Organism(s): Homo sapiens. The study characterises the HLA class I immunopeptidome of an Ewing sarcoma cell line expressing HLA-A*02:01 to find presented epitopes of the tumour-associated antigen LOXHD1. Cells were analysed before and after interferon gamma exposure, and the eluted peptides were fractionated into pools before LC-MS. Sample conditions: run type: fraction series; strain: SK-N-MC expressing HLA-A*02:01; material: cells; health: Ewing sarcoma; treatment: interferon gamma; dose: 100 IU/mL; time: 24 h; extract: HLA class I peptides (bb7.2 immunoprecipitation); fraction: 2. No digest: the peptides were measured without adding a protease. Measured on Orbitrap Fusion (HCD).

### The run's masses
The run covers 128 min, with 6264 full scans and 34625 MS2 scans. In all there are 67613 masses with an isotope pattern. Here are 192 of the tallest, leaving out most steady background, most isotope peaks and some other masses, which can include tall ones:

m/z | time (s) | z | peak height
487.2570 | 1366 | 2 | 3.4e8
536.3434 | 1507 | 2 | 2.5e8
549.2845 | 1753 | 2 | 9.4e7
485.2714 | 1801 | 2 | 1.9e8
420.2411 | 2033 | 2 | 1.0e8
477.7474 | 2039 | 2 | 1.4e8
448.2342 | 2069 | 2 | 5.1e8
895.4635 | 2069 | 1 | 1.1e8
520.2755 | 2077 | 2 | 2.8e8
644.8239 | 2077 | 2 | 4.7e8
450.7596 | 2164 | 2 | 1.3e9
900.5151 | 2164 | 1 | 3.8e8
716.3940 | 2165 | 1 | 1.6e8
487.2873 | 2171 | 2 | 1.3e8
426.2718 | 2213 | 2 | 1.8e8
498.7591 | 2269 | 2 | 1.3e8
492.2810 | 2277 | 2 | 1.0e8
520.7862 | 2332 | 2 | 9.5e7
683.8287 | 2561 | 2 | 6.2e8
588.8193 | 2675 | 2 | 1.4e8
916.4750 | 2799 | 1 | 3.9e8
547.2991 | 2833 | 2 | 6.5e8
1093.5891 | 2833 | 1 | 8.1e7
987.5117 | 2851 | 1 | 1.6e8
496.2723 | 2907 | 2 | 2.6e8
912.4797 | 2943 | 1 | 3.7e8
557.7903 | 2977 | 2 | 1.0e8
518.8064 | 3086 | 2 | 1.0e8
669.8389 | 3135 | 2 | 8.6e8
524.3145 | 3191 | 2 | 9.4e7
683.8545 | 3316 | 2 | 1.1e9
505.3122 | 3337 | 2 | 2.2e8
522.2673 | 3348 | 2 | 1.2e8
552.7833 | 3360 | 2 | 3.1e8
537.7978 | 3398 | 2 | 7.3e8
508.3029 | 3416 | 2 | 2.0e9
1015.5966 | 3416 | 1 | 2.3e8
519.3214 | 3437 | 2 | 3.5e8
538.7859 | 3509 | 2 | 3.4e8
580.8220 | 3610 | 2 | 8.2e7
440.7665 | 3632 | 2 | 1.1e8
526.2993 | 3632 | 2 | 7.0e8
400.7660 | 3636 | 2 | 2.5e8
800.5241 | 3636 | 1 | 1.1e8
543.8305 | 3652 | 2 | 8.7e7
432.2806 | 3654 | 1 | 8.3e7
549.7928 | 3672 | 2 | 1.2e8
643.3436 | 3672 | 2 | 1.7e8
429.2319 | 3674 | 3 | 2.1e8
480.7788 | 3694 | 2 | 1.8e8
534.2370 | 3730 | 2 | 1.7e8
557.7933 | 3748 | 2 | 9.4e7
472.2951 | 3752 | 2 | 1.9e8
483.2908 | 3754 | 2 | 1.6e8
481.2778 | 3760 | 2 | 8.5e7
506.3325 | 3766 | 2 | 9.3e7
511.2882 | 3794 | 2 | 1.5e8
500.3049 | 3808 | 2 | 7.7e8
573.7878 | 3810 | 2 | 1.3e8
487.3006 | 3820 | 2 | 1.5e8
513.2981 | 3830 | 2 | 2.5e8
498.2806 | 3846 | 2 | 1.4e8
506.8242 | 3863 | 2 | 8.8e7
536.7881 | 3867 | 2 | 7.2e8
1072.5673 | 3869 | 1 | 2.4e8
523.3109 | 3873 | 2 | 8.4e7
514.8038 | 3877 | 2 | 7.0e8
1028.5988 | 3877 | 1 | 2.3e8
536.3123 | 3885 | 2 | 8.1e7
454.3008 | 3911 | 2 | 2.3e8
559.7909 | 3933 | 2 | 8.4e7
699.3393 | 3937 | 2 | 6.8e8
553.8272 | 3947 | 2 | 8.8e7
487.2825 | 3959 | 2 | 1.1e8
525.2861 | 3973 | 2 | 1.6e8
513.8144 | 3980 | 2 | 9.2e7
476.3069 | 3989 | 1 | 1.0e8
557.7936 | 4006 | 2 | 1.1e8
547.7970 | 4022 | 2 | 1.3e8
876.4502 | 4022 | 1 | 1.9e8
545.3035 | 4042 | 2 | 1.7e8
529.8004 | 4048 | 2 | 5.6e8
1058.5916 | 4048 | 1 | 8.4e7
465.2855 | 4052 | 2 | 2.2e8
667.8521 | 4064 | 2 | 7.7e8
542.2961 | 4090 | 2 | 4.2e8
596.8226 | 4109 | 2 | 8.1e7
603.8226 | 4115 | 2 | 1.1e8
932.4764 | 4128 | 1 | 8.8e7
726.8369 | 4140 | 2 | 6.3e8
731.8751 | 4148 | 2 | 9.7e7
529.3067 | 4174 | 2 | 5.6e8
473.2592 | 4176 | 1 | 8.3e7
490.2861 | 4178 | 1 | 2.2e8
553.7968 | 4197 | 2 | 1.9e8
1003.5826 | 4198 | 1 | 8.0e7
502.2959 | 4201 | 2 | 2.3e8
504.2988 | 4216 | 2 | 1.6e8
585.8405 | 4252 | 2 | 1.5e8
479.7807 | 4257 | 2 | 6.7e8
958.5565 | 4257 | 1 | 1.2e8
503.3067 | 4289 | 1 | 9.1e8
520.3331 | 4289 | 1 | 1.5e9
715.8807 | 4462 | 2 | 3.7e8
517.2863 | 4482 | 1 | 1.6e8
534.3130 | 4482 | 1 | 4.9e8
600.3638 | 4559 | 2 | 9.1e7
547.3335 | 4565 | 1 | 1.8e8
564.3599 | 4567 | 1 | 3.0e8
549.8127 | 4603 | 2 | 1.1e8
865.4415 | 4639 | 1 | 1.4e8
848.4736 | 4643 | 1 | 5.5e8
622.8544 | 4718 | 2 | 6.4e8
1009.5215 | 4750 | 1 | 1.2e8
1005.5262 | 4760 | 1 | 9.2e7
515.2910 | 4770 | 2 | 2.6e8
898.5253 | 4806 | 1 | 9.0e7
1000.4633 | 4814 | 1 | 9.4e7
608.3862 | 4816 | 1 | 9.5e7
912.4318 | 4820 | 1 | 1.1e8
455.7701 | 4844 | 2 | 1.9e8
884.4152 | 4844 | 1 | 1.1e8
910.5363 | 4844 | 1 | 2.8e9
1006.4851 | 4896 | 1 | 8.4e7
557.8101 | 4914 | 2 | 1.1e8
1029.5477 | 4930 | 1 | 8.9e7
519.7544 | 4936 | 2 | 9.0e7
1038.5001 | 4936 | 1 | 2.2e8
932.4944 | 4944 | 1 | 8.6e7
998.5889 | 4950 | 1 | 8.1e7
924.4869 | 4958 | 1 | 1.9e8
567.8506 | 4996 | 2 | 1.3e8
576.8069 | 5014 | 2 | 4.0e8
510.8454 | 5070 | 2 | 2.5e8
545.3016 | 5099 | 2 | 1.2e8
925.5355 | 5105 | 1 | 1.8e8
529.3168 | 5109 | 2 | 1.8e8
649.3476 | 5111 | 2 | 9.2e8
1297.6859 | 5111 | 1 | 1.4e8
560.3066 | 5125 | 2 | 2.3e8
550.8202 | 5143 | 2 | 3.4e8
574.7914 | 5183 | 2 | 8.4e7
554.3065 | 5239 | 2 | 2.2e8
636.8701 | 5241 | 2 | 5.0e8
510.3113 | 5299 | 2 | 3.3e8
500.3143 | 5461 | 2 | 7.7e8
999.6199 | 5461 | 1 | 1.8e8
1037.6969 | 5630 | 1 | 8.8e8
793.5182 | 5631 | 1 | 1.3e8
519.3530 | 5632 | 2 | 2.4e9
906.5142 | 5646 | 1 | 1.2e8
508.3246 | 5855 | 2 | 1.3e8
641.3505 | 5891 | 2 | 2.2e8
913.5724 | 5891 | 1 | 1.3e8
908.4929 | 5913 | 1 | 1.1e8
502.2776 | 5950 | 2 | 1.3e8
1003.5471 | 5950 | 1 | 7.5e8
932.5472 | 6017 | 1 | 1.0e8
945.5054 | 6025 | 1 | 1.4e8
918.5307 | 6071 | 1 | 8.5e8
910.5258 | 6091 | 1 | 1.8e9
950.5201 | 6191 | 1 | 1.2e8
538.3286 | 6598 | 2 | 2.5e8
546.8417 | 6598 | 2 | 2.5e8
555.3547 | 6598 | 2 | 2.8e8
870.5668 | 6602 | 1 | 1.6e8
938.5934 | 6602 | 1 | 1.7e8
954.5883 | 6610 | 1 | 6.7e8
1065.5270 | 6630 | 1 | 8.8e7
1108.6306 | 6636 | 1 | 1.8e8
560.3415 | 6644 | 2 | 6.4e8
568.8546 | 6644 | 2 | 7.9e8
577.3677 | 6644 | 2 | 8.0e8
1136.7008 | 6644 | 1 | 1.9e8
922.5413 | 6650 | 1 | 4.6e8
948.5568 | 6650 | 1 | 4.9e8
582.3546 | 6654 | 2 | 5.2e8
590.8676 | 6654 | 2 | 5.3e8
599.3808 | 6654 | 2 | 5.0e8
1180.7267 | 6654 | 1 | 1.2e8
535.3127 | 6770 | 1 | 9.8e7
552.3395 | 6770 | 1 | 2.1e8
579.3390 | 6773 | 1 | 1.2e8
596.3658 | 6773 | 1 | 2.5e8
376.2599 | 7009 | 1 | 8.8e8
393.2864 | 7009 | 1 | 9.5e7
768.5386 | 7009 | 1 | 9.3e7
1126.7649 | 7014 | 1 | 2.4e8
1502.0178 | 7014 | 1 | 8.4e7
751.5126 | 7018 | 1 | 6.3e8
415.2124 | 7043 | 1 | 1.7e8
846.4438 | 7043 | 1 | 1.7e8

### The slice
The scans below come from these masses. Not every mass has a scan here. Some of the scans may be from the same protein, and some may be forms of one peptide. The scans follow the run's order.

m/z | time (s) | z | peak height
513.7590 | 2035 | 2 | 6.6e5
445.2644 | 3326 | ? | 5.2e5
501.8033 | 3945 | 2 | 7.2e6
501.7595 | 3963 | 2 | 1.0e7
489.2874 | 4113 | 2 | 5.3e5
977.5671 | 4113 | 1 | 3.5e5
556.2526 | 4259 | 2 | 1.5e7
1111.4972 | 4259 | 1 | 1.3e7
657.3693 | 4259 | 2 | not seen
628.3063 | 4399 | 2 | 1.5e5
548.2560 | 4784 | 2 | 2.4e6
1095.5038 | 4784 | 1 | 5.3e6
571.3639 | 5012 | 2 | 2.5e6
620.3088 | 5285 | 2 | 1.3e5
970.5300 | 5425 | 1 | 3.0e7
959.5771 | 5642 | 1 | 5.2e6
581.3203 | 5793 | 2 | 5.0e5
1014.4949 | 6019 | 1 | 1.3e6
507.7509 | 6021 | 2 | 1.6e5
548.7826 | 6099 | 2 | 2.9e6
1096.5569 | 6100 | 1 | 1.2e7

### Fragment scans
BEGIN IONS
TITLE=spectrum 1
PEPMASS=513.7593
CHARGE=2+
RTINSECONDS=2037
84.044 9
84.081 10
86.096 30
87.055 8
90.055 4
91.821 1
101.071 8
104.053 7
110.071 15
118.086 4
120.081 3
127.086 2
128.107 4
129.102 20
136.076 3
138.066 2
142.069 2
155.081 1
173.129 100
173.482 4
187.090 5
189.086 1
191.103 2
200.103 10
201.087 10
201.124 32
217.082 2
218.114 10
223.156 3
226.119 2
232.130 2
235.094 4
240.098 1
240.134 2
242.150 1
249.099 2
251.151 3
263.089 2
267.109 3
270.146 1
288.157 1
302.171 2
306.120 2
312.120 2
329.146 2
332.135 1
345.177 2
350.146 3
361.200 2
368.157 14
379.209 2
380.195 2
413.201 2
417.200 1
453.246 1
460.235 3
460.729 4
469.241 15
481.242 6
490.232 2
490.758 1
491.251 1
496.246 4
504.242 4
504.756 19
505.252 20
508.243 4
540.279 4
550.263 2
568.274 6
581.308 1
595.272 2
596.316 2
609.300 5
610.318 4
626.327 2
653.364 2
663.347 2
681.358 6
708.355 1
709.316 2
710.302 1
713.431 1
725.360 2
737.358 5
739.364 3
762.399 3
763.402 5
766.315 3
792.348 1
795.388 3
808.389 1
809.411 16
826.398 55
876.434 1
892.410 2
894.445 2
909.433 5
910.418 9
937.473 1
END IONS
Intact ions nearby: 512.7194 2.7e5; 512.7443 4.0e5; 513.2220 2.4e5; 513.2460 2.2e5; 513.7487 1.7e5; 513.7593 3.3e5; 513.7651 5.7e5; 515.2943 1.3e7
Fragment assignments: 118.086 y1, 232.130 y2, 610.318 y5, 739.364 y6, 826.398 y7, 201.124 b2, 288.157 b3, 417.200 b4, 708.355 b6, 795.388 b7, 909.433 b8, 808.389 y7-H2O, 270.146 b3-H2O, 892.410 b8-NH3, 173.129 a2, 504.756 precursor-H2O^2, 505.252 precursor-NH3^2, 189.086 internal SE-CO, 217.082 internal SE, 345.177 internal SEK, 508.243 internal SEKY, 84.044 immonium E-H2O, 84.081 immonium K-NH3, 86.096 immonium L/I, 87.055 immonium N, 136.076 immonium Y
Assignment: SLSEKYSNV - very high
Probable co-eluting peptide: SLTEHIQQA (2+, m/z 513.77): 90.055 y1, 218.114 y2, 302.171 b3, 568.274 b5, 596.316 y5, 681.358 b6, 725.360 y6, 809.411 b7, 937.473 b8

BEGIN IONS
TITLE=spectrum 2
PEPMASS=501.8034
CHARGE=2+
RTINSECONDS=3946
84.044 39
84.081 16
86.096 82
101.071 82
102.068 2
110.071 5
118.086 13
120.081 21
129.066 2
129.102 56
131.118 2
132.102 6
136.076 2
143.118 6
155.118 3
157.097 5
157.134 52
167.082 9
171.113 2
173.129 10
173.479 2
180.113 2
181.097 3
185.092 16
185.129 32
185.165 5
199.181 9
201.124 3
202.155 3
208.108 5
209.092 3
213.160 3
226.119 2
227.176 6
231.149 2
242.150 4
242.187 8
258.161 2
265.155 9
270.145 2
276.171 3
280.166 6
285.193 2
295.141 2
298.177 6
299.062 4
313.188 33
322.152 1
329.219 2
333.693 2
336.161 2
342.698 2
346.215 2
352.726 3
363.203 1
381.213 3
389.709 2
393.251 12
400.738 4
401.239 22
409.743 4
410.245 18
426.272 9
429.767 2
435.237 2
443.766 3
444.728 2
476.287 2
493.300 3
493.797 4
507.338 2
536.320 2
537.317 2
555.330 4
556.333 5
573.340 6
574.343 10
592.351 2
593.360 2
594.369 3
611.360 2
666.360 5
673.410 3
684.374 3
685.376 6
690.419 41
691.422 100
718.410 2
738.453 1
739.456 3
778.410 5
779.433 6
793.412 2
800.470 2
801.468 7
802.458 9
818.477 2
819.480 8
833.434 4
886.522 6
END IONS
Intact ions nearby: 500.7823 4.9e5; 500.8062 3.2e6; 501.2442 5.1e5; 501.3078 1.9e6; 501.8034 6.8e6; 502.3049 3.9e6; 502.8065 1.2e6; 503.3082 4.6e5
Fragment assignments: 118.086 y1, 265.155 y2, 393.251 y3, 690.419 y6, 818.477 y7, 409.743 y7^2, 185.129 b2, 313.188 b3, 410.245 b4, 738.453 b7, 800.470 y7-H2O, 400.738 y7-H2O^2, 592.351 b6-H2O, 157.134 a2, 285.193 a3, 280.166 internal PSI-H2O, 298.177 internal PSI, 329.219 internal SIK, 426.272 internal PSIK, 476.287 internal SIKF, 573.340 internal PSIKF, 84.044 immonium Q-NH3, 84.081 immonium K-NH3, 86.096 immonium L/I, 101.071 immonium Q, 120.081 immonium F
Assignment: ALQPSIKFV - very high

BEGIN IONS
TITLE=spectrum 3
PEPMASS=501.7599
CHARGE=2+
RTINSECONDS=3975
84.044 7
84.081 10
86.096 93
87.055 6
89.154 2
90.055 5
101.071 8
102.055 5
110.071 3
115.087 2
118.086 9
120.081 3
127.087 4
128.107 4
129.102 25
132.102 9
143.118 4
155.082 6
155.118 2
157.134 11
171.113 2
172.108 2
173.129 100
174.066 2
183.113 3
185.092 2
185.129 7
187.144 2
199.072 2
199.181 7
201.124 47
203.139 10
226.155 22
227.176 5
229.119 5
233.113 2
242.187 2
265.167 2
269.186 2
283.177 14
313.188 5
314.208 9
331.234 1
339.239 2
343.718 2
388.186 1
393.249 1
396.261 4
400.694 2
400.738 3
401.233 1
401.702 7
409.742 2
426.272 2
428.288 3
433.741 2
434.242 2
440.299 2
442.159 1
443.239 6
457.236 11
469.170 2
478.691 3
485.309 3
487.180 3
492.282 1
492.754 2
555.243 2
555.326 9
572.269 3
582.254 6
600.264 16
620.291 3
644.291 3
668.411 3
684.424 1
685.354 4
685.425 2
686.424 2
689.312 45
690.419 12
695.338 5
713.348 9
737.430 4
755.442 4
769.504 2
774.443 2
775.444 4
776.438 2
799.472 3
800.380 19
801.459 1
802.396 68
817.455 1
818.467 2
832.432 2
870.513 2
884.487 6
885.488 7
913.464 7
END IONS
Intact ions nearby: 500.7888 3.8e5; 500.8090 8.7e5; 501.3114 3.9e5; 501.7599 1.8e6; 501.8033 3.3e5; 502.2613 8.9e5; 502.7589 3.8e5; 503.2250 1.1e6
Fragment assignments: 90.055 y1, 203.139 y2, 226.155 b2, 339.239 b3, 396.261 b4, 713.348 b7, 800.380 b8, 400.694 b8^2, 913.464 b9, 457.236 b9^2, 185.129 y2-H2O, 695.338 b7-H2O, 685.354 a7, 492.754 precursor-H2O^2, 84.081 immonium K-NH3, 86.096 immonium L/I
Assignment: KPLGSDDSLA - very low / TVLSHMMLA - very low

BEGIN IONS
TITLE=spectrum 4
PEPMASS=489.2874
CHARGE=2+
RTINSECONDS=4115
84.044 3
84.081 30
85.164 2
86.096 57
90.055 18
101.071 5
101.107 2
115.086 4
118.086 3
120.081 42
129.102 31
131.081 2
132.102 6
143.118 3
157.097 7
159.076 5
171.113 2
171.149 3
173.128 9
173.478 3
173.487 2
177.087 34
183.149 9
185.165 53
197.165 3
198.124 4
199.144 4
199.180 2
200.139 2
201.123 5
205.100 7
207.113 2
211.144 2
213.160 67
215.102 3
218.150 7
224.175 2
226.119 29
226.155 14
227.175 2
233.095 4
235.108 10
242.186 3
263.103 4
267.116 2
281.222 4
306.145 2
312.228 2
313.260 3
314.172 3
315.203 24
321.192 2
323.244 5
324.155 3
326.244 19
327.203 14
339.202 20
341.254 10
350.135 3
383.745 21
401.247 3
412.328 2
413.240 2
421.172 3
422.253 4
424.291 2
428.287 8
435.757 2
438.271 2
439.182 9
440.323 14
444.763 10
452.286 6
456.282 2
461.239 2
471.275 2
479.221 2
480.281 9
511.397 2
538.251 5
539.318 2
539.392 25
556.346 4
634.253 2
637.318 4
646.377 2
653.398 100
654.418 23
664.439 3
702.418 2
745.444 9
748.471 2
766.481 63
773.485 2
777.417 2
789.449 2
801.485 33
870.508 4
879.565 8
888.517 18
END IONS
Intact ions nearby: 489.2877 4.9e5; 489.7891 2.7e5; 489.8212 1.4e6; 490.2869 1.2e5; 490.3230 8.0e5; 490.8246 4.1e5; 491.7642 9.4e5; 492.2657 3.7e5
Fragment assignments: 90.055 y1, 177.087 y2, 324.155 y3, 439.182 y4, 538.251 y5, 637.318 y6, 242.186 b2, 341.254 b3, 440.323 b4, 539.392 b5, 654.418 b6, 801.485 b7, 401.247 b7^2, 888.517 b8, 444.763 b8^2, 159.076 y2-H2O, 306.145 y3-H2O, 421.172 y4-H2O, 224.175 b2-H2O, 323.244 b3-H2O, 870.508 b8-H2O, 435.757 b8-H2O^2, 101.107 a1, 313.260 a3, 412.328 a4, 511.397 a5, 480.281 precursor-H2O^2, 312.228 internal LVV, 314.172 internal VVD, 350.135 internal DFS, 413.240 internal VVVD, 461.239 internal VVDF, 84.081 immonium K-NH3, 86.096 immonium L/I, 120.081 immonium F
Assignment: KLVVVDFSA - very high

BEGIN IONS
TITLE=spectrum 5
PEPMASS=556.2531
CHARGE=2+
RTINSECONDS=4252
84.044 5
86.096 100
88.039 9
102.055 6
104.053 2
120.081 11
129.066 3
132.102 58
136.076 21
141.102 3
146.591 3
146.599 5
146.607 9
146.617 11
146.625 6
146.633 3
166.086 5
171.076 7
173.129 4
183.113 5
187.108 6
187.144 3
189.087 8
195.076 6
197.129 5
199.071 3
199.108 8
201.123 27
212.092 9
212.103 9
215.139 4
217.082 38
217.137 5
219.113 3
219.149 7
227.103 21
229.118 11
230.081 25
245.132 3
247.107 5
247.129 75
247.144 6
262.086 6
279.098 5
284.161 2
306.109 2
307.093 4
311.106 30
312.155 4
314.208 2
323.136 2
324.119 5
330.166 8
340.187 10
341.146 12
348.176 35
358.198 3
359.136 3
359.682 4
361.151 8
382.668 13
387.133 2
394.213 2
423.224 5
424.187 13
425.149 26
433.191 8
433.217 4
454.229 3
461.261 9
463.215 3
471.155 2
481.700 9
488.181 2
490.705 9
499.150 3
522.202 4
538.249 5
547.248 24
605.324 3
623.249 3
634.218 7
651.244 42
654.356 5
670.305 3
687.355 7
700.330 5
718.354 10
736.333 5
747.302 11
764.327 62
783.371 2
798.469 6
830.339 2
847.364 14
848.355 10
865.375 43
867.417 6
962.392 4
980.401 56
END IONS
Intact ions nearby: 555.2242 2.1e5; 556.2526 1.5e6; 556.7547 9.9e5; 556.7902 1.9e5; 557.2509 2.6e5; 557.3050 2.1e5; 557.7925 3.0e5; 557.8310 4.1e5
Fragment assignments: 132.102 y1, 247.129 y2, 348.176 y3, 461.261 y4, 687.355 y6, 311.106 b2, 425.149 b3, 522.202 b4, 651.244 b5, 764.327 b6, 865.375 b7, 980.401 b8, 229.118 y2-H2O, 330.166 y3-H2O, 247.107 b2-CH4SO, 361.151 b3-CH4SO, 634.218 b5-NH3, 700.330 b6-CH4SO, 747.302 b6-NH3, 847.364 b7-H2O, 848.355 b7-NH3, 962.392 b8-H2O, 623.249 a5, 736.333 a6, 547.248 precursor-H2O^2, 187.144 internal LT-CO, 189.087 internal TD-CO, 197.129 internal LT-H2O, 199.071 internal TD-H2O, 199.108 internal PE-CO, 212.103 internal NP, 215.139 internal LT, 217.082 internal TD, 227.103 internal PE, 262.086 internal M[+15.9949]N, 323.136 internal NPE-H2O, 340.187 internal PEL, 341.146 internal NPE, 359.136 internal M[+15.9949]NP, 454.229 internal NPEL, 488.181 internal M[+15.9949]NPE, 84.044 immonium E-H2O, 86.096 immonium L/I, 88.039 immonium D, 102.055 immonium E, 104.053 immonium M, 136.076 immonium Y
Assignment: YM[+15.9949]NPELTDL - very high

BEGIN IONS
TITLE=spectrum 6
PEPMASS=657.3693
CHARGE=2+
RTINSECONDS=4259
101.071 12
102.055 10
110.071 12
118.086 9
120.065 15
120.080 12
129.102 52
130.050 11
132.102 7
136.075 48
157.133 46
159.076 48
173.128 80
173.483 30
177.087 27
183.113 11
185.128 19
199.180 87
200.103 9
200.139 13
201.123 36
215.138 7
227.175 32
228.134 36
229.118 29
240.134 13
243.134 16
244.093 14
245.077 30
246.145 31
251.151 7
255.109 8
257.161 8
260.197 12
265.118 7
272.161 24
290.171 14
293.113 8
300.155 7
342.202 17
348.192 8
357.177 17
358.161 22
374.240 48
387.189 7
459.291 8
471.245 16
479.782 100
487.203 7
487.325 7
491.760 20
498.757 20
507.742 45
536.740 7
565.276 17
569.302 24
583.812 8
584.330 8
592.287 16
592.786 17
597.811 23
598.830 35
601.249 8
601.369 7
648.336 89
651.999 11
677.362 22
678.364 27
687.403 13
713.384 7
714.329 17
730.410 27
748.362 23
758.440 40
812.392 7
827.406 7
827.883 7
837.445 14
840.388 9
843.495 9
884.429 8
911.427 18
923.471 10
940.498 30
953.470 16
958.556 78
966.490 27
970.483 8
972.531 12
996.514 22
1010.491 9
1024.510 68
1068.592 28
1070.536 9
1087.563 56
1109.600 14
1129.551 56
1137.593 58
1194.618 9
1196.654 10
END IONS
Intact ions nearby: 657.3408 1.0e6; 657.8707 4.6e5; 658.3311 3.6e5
Fragment assignments: 118.086 y1, 246.145 y2, 374.240 y3, 487.325 y4, 601.369 y5, 730.410 y6, 843.495 y7, 972.531 y8, 1087.563 y9, 227.175 b2, 342.202 b3, 471.245 b4, 584.330 b5, 827.406 b7, 940.498 b8, 1068.592 b9, 1196.654 b10, 598.830 b10^2, 228.134 y2-H2O, 229.118 y2-NH3, 1070.536 y9-NH3, 923.471 b8-NH3, 199.180 a2, 357.177 internal IEN, 358.161 internal LDE, 487.203 internal DEIE, 101.071 immonium Q, 102.055 immonium E
Assignment: LLDEIENIKQV - very high
Probable co-eluting peptide: ALYEDRYLLGT (2+, m/z 657.34): 120.065 y1, 177.087 y2, 185.128 b2, 290.171 y3, 348.192 b3, 748.362 b6, 837.445 y7, 911.427 b7, 966.490 y8, 1024.510 b8, 1129.551 y9, 1137.593 b9, 1194.618 b10

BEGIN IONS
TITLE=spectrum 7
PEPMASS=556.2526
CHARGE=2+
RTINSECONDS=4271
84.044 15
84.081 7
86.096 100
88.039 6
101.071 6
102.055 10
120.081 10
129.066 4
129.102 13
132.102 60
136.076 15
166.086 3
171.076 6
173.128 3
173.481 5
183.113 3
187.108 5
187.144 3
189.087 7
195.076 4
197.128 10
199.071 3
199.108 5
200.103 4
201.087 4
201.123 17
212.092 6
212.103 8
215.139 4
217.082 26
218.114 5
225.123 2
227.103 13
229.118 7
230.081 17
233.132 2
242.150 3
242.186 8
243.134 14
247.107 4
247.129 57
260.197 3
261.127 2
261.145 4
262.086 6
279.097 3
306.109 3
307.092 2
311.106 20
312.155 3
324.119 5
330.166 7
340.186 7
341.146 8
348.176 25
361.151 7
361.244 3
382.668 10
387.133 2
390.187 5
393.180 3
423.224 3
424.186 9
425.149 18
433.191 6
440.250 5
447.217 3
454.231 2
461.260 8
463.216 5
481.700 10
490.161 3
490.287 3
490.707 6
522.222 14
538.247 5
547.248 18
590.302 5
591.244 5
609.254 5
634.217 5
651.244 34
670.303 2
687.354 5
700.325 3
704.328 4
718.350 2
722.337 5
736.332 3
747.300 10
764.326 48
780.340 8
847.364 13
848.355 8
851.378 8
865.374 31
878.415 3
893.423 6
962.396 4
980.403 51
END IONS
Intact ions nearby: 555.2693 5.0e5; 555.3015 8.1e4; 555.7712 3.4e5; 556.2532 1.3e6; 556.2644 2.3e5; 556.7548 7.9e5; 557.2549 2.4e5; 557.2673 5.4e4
The same precursor as scan 5 and at about the same time. Recurring here: scan 5's b6, b7, b8, y1, y2, y3, y4 and y6.
Fragment assignments: 132.102 y1, 247.129 y2, 348.176 y3, 461.260 y4, 590.302 y5, 687.354 y6, 311.106 b2, 425.149 b3, 651.244 b5, 764.326 b6, 865.374 b7, 980.403 b8, 229.118 y2-H2O, 330.166 y3-H2O, 247.107 b2-CH4SO, 361.151 b3-CH4SO, 634.217 b5-NH3, 700.325 b6-CH4SO, 747.300 b6-NH3, 847.364 b7-H2O, 848.355 b7-NH3, 962.396 b8-H2O, 736.332 a6, 547.248 precursor-H2O^2, 187.144 internal LT-CO, 189.087 internal TD-CO, 197.128 internal LT-H2O, 199.071 internal TD-H2O, 199.108 internal PE-CO, 212.103 internal NP, 215.139 internal LT, 217.082 internal TD, 225.123 internal EL-H2O, 227.103 internal PE, 243.134 internal EL, 262.086 internal M[+15.9949]N, 340.186 internal PEL, 341.146 internal NPE, 454.231 internal NPEL, 84.044 immonium E-H2O, 86.096 immonium L/I, 88.039 immonium D, 102.055 immonium E, 136.076 immonium Y
Assignment: YM[+15.9949]NPELTDL - very high

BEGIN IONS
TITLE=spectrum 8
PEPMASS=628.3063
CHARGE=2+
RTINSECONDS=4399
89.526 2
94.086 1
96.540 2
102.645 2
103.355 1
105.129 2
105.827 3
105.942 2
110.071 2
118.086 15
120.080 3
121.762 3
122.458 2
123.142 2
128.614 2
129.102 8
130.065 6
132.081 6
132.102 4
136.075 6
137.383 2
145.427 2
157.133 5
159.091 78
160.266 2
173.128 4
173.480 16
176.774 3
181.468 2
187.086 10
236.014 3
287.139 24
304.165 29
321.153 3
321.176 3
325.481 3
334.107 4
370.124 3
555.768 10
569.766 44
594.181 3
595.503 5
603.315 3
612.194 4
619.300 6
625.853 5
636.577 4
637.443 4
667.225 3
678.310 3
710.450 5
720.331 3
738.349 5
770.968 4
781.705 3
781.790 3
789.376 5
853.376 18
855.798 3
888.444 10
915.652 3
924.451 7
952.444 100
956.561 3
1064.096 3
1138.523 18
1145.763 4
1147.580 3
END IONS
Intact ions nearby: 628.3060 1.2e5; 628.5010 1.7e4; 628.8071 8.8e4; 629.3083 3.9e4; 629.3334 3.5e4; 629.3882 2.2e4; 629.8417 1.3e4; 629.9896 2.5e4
Fragment assignments: 118.086 y1, 304.165 y2, 738.349 b6, 853.376 b7, 952.444 b8, 1138.523 b9, 569.766 b9^2, 603.315 b5-CH4SO, 789.376 b7-CH4SO, 888.444 b8-CH4SO, 924.451 a8, 619.300 precursor-H2O^2, 334.107 internal DM[+15.9949]A, 136.075 immonium Y, 159.091 immonium W
Assignment: KLYDM[+15.9949]ADVWV - high

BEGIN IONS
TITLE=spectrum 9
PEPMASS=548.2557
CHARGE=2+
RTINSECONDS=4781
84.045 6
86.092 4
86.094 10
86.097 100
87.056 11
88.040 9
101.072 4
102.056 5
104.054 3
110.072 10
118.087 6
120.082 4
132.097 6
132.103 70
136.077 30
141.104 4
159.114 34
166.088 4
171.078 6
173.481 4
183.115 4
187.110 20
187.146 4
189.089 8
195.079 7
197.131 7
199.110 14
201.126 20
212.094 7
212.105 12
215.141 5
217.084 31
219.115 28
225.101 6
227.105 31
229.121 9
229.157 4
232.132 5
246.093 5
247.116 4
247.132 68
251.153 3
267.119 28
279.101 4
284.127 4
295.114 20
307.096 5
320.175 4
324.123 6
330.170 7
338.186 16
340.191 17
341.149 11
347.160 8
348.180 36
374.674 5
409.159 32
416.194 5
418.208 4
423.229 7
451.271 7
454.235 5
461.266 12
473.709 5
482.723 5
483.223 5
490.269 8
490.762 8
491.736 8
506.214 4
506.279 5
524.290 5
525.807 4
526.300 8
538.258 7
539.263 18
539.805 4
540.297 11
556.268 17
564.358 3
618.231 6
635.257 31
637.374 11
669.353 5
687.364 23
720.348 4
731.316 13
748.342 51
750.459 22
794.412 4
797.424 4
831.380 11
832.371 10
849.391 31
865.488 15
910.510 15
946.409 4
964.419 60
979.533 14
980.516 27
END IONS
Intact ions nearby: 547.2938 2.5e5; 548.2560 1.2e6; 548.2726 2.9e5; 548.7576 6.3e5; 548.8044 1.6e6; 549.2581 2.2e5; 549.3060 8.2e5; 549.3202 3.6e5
Compared with scan 7, this peptide measures about 15.99 Da lighter. Recurring here: that scan's y1, y2, y3, y4 and y6. Moved by the same mass: that scan's b2 to 295.114, b3 to 409.159, b5 to 635.257, b6 to 748.342, b7 to 849.391.
Fragment assignments: 132.103 y1, 247.132 y2, 348.180 y3, 461.266 y4, 687.364 y6, 295.114 b2, 409.159 b3, 506.214 b4, 635.257 b5, 748.342 b6, 849.391 b7, 964.419 b8, 229.121 y2-H2O, 330.170 y3-H2O, 669.353 y6-H2O, 618.231 b5-NH3, 731.316 b6-NH3, 831.380 b7-H2O, 832.371 b7-NH3, 946.409 b8-H2O, 267.119 a2, 720.348 a6, 187.146 internal LT-CO, 189.089 internal TD-CO, 197.131 internal LT-H2O, 199.110 internal PE-CO, 212.105 internal NP, 215.141 internal LT, 217.084 internal TD, 227.105 internal PE, 246.093 internal MN, 340.191 internal PEL, 341.149 internal NPE, 454.235 internal NPEL, 556.268 internal PELTD, 84.045 immonium E-H2O, 86.097 immonium L/I, 87.056 immonium N, 88.040 immonium D, 102.056 immonium E, 104.054 immonium M, 136.077 immonium Y
Assignment: YMNPELTDL - very high
Probable co-eluting peptide: SVISHLIDNV (2+, m/z 548.80): 118.087 y1, 187.110 b2, 232.132 y2, 347.160 y3, 524.290 b5, 637.374 b6, 750.459 b7, 797.424 y7, 865.488 b8, 910.510 y8, 979.533 b9

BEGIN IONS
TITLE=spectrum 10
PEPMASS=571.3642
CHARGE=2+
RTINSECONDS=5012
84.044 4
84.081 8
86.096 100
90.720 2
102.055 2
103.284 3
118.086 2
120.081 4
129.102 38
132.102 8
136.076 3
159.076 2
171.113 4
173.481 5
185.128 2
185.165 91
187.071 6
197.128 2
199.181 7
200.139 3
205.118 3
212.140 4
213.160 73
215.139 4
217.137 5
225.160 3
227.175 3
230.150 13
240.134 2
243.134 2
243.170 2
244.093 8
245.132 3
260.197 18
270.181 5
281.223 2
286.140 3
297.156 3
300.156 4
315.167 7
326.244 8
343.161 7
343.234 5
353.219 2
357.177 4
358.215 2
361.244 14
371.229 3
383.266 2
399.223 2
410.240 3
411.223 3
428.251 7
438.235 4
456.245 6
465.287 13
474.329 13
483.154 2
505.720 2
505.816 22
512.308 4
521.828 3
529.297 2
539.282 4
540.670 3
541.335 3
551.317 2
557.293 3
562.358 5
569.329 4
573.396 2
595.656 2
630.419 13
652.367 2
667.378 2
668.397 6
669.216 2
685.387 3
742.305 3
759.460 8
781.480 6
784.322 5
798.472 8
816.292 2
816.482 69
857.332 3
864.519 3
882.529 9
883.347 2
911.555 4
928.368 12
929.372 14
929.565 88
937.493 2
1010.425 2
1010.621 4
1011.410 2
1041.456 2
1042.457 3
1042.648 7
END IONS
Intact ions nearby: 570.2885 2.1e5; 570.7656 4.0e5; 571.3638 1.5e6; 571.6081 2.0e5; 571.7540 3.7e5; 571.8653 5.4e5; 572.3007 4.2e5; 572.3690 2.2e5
Fragment assignments: 132.102 y1, 260.197 y2, 361.244 y3, 474.329 y4, 573.396 y5, 630.419 y6, 759.460 y7, 816.482 y8, 929.565 y9, 465.287 y9^2, 1042.648 y10, 521.828 y10^2, 213.160 b2, 326.244 b3, 383.266 b4, 512.308 b5, 569.329 b6, 668.397 b7, 781.480 b8, 882.529 b9, 1010.621 b10, 505.816 b10^2, 243.170 y2-NH3, 343.234 y3-H2O, 371.229 y7-H2O^2, 798.472 y8-H2O, 911.555 y9-H2O, 551.317 b6-H2O, 864.519 b9-H2O, 185.165 a2, 541.335 a6, 562.358 precursor-H2O^2, 159.076 internal GE-CO, 171.113 internal IG, 187.071 internal GE, 197.128 internal LT-H2O, 199.181 internal LI-CO, 212.140 internal TK-H2O, 215.139 internal LT, 227.175 internal LI, 230.150 internal TK, 244.093 internal GEG, 270.181 internal GVL, 286.140 internal EGV, 300.156 internal IGE, 343.161 internal GEGV, 357.177 internal IGEG, 399.223 internal EGVL, 84.044 immonium E-H2O, 84.081 immonium K-NH3, 86.096 immonium L/I, 102.055 immonium E
Assignment: VLIGEGVLTKL - very high

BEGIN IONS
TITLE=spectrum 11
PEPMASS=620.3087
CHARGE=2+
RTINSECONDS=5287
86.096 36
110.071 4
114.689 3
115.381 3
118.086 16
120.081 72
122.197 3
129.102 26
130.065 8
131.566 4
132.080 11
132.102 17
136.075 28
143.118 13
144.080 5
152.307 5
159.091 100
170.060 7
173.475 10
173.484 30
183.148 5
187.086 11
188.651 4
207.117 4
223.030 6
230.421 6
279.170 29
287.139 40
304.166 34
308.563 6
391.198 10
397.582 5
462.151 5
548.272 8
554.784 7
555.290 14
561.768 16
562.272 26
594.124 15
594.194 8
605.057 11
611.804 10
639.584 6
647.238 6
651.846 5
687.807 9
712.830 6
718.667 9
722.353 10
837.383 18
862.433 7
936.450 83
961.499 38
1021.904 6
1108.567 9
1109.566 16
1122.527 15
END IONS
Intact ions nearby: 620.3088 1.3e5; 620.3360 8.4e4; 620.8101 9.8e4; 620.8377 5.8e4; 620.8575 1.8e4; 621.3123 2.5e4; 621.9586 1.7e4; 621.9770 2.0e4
Relative to scan 8, the neutral mass is about 16.00 Da lighter. The peaks in common include that scan's y1 and y2. Moved by the same mass, divided by the ion's charge: scan 8's b6 to 722.353, b7 to 837.383, b8 to 936.450, b9 to 1122.527, b9^2 to 561.768.
Fragment assignments: 118.086 y1, 304.166 y2, 722.353 b6, 837.383 b7, 936.450 b8, 1122.527 b9, 561.768 b9^2, 86.096 immonium L/I, 136.075 immonium Y, 159.091 immonium W
Assignment: KLYDMADVWV - high
Probable co-eluting peptide: GLYGIKDDVFL (2+, m/z 620.34): 132.102 y1, 279.170 y2, 391.198 b4, 862.433 b8, 961.499 b9, 1108.567 b10

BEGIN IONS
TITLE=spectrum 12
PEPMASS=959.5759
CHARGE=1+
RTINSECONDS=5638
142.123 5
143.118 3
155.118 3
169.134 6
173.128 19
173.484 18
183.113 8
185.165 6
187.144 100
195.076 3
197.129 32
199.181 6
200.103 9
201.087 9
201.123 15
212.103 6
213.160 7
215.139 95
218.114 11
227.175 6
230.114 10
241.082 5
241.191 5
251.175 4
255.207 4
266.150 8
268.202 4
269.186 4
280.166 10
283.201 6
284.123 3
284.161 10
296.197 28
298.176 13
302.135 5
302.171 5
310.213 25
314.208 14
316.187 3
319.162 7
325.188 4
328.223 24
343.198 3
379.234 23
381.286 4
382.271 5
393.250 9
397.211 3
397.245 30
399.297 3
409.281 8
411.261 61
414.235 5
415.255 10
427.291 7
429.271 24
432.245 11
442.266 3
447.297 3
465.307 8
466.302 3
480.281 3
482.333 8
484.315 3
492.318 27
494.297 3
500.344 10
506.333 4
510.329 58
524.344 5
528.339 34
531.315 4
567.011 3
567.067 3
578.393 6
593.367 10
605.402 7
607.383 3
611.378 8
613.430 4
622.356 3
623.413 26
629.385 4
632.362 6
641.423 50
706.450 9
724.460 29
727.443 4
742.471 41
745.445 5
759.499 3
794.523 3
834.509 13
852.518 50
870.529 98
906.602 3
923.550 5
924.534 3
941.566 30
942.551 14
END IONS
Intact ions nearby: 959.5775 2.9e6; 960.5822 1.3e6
Fragment assignments: 218.114 y2, 319.162 y3, 432.245 y4, 531.315 y5, 632.362 y6, 745.445 y7, 215.139 b2, 328.223 b3, 429.271 b4, 528.339 b5, 641.423 b6, 742.471 b7, 870.529 b8, 200.103 y2-H2O, 414.235 y4-H2O, 411.261 b4-H2O, 510.329 b5-H2O, 623.413 b6-H2O, 724.460 b7-H2O, 852.518 b8-H2O, 187.144 a2, 500.344 a5, 613.430 a6, 941.566 precursor-H2O, 942.551 precursor-NH3, 173.128 internal TV-CO, 183.113 internal TV-H2O, 185.165 internal VL-CO, 199.181 internal LL-CO, 201.123 internal TV, 212.103 internal TQ-H2O, 213.160 internal VL, 227.175 internal LL, 230.114 internal TQ, 296.197 internal LTV-H2O, 314.208 internal LTV, 325.188 internal LTQ-H2O, 343.198 internal LTQ, 415.255 internal TVLT, 427.291 internal LLTV, 442.266 internal VLTQ
Assignment: TLLTVLTQA - very high

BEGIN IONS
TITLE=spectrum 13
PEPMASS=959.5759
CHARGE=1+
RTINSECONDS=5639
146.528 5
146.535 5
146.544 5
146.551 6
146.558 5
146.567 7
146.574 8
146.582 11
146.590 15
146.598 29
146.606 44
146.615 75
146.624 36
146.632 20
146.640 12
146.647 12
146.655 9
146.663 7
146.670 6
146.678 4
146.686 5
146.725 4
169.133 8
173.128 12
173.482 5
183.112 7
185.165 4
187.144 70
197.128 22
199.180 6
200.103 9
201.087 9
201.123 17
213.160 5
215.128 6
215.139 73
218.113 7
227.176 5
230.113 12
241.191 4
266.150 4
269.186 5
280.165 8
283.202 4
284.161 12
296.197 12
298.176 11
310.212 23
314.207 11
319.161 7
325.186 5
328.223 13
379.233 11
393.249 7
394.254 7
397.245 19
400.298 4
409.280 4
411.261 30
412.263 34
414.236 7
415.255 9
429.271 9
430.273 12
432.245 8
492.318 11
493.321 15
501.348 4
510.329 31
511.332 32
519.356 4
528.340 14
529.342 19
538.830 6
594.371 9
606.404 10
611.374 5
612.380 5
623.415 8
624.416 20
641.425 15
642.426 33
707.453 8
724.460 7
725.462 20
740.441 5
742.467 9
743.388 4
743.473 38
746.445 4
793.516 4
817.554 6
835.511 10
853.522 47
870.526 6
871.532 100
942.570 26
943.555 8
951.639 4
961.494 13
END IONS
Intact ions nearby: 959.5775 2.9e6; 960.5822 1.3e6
Same precursor as scan 12 and at about the same time. Shared peaks include that scan's b4, b5, b6, b7, b8, y2, y3 and y4.
Fragment assignments: 218.113 y2, 319.161 y3, 432.245 y4, 215.139 b2, 328.223 b3, 429.271 b4, 528.340 b5, 641.425 b6, 742.467 b7, 870.526 b8, 200.103 y2-H2O, 414.236 y4-H2O, 411.261 b4-H2O, 510.329 b5-H2O, 623.415 b6-H2O, 724.460 b7-H2O, 187.144 a2, 296.197 internal LTV-H2O, 314.207 internal LTV, 415.255 internal TVLT
Assignment: TLLTVLTQA - very high

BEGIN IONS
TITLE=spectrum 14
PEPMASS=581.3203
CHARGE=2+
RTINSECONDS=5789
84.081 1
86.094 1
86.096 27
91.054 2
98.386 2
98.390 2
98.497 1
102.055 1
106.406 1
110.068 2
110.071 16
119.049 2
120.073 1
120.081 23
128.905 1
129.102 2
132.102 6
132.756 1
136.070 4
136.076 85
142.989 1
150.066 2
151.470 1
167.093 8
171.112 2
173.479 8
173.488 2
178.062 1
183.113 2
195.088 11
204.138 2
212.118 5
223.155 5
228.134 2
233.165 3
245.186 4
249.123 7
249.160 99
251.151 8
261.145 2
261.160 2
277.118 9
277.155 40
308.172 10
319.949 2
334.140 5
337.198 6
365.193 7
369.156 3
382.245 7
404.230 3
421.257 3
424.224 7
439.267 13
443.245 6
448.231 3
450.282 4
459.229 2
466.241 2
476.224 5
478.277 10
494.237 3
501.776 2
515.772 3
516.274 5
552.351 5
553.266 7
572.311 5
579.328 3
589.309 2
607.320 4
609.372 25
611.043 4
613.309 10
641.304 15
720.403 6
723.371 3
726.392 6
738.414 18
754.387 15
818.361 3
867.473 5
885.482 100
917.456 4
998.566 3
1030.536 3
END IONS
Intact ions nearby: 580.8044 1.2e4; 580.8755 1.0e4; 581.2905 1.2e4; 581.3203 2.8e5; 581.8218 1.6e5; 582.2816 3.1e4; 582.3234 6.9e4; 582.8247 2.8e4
Fragment assignments: 132.102 y1, 245.186 y2, 382.245 y3, 439.267 y4, 552.351 y5, 609.372 y6, 738.414 y7, 885.482 y8, 443.245 y8^2, 998.566 y9, 277.155 b2, 424.224 b3, 553.266 b4, 723.371 b6, 917.456 b8, 459.229 b8^2, 1030.536 b9, 515.772 b9^2, 421.257 y4-H2O, 720.403 y7-H2O, 867.473 y8-H2O, 249.160 a2, 572.311 precursor-H2O^2, 167.093 internal GH-CO, 171.112 internal GL, 195.088 internal GH, 223.155 internal HL-CO, 228.134 internal GLG, 233.165 internal IF-CO, 249.123 internal FE-CO, 251.151 internal HL, 261.160 internal IF, 277.118 internal FE, 308.172 internal LGH, 334.140 internal FEG, 365.193 internal GLGH, 86.096 immonium L/I, 102.055 immonium E, 110.071 immonium H, 120.081 immonium F, 136.076 immonium Y
Assignment: YIFEGLGHLI - very high

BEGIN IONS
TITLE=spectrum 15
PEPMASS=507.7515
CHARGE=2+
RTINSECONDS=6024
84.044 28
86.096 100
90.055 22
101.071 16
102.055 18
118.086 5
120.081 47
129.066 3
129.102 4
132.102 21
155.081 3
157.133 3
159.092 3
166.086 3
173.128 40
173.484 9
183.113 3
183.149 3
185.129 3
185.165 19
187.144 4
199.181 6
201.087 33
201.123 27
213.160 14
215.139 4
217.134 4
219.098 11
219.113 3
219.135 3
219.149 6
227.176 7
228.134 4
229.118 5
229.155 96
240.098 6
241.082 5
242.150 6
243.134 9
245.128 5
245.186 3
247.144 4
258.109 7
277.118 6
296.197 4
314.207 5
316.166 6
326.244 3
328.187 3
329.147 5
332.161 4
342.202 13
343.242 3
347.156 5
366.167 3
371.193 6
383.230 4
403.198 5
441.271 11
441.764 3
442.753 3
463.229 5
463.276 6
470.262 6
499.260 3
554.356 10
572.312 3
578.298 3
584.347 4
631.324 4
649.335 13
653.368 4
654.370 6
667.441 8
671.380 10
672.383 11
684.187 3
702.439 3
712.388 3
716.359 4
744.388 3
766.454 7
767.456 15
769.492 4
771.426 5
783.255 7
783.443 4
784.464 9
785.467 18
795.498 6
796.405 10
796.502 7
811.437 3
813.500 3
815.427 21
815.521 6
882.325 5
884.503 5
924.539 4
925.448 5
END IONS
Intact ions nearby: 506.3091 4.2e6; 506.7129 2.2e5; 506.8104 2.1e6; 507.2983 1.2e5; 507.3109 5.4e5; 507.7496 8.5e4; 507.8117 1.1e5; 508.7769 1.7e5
Fragment assignments: 90.055 y1, 219.098 y2, 366.167 y3, 247.144 b2, 578.298 b5, 649.335 b6, 796.405 b7, 925.448 b8, 201.087 y2-H2O, 316.166 b3-H2O, 631.324 b6-H2O, 219.149 a2, 84.044 immonium E-H2O, 102.055 immonium E, 120.081 immonium F
Assignment: FVSPFAFEA - very high
Probable co-eluting peptide: VILDLLQEA (2+, m/z 507.30): 213.160 b2, 326.244 b3, 347.156 y3, 441.271 b4, 554.356 b5, 667.441 b6, 795.498 b7, 924.539 b8

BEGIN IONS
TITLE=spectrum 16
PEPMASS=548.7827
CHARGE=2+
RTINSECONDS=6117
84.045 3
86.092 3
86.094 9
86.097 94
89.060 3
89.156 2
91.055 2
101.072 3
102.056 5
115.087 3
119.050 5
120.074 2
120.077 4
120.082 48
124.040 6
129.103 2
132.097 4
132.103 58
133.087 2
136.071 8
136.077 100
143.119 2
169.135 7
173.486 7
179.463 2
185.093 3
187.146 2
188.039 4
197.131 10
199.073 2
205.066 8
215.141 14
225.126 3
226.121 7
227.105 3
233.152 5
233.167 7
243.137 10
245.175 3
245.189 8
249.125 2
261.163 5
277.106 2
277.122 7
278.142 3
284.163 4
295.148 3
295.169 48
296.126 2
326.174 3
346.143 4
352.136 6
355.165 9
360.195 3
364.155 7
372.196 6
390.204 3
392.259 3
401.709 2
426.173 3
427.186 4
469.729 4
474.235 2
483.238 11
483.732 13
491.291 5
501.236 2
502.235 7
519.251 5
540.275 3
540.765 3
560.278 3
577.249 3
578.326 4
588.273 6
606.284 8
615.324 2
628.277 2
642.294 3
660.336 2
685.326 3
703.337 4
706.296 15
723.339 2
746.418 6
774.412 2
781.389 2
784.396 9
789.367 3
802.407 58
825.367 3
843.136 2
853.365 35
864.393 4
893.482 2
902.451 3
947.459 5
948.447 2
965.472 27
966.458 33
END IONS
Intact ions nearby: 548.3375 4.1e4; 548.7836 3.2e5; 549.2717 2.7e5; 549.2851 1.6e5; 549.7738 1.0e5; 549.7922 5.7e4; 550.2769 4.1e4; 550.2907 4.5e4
Fragment assignments: 132.103 y1, 295.169 y2, 491.291 y4, 578.326 y5, 243.137 b2, 390.204 b3, 519.251 b4, 606.284 b5, 703.337 b6, 802.407 b7, 965.472 b8, 225.126 b2-H2O, 372.196 b3-H2O, 501.236 b4-H2O, 588.273 b5-H2O, 685.326 b6-H2O, 784.396 b7-H2O, 947.459 b8-H2O, 102.056 a1, 215.141 a2, 774.412 a7, 540.275 precursor-NH3^2, 169.135 internal PV-CO, 185.093 internal SP, 197.131 internal PV, 233.167 internal LF-CO, 249.125 internal FE-CO, 261.163 internal LF, 277.122 internal FE, 284.163 internal SPV, 346.143 internal FES-H2O, 360.195 internal PVY, 364.155 internal FES, 84.045 immonium E-H2O, 86.097 immonium L/I, 120.082 immonium F, 136.077 immonium Y
Assignment: ELFESPVYL - very high
Probable co-eluting peptide: GM[+15.9949]FPQEFII (2+, m/z 549.27): 205.066 b2, 245.189 y2, 352.136 b3, 392.259 y3, 577.249 b5, 706.296 b6, 746.418 y6, 853.365 b7, 893.482 y7

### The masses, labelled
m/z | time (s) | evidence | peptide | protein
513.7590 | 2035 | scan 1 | SLSEKYSNV | TXN
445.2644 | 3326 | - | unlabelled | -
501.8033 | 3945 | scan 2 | ALQPSIKFV | INTS2
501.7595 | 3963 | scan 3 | KPLGSDDSLA (only a guess) | -
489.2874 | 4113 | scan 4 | KLVVVDFSA | TXN
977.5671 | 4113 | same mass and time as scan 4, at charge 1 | KLVVVDFSA | TXN
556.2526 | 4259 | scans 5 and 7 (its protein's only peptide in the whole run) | YM[+15.9949]NPELTDL | IFIH1 (rests on one peptide)
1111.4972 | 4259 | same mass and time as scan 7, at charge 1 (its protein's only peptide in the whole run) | YM[+15.9949]NPELTDL | IFIH1 (rests on one peptide)
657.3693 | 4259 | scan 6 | LLDEIENIKQV | EXOC4
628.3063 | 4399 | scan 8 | KLYDM[+15.9949]ADVWV | EXOC4
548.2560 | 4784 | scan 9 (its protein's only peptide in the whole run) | YMNPELTDL | IFIH1 (rests on one peptide)
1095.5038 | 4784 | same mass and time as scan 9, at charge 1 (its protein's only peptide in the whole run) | YMNPELTDL | IFIH1 (rests on one peptide)
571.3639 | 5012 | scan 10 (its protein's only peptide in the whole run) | VLIGEGVLTKL | PLEKHF2 (rests on one peptide)
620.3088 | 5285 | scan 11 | KLYDMADVWV | EXOC4
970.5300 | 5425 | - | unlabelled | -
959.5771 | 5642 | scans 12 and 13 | TLLTVLTQA | INTS2
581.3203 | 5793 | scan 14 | YIFEGLGHLI | EXOC4
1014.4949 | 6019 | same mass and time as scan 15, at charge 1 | FVSPFAFEA | INTS2
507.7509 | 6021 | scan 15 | FVSPFAFEA | INTS2
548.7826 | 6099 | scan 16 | ELFESPVYL | INTS2
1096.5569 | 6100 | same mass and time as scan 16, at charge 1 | ELFESPVYL | INTS2

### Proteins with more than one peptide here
- Scans 1 and 4: 2 peptides of Thioredoxin (TXN, P10599). These scans cover residues 21-29 and 44-52 of its 105 residues.
- Scans 2, 12, 13, 15 and 16: 4 peptides of Integrator complex subunit 2 (INTS2, Q9H0H0). These scans cover residues 17-25, 166-174, 835-843 and 1086-1094 of its 1204 residues.
- Scans 6, 8, 11 and 14: 3 peptides of Exocyst complex component 4 (EXOC4, Q96A65). These scans cover residues 127-137, 378-387 and 839-848 of its 974 residues.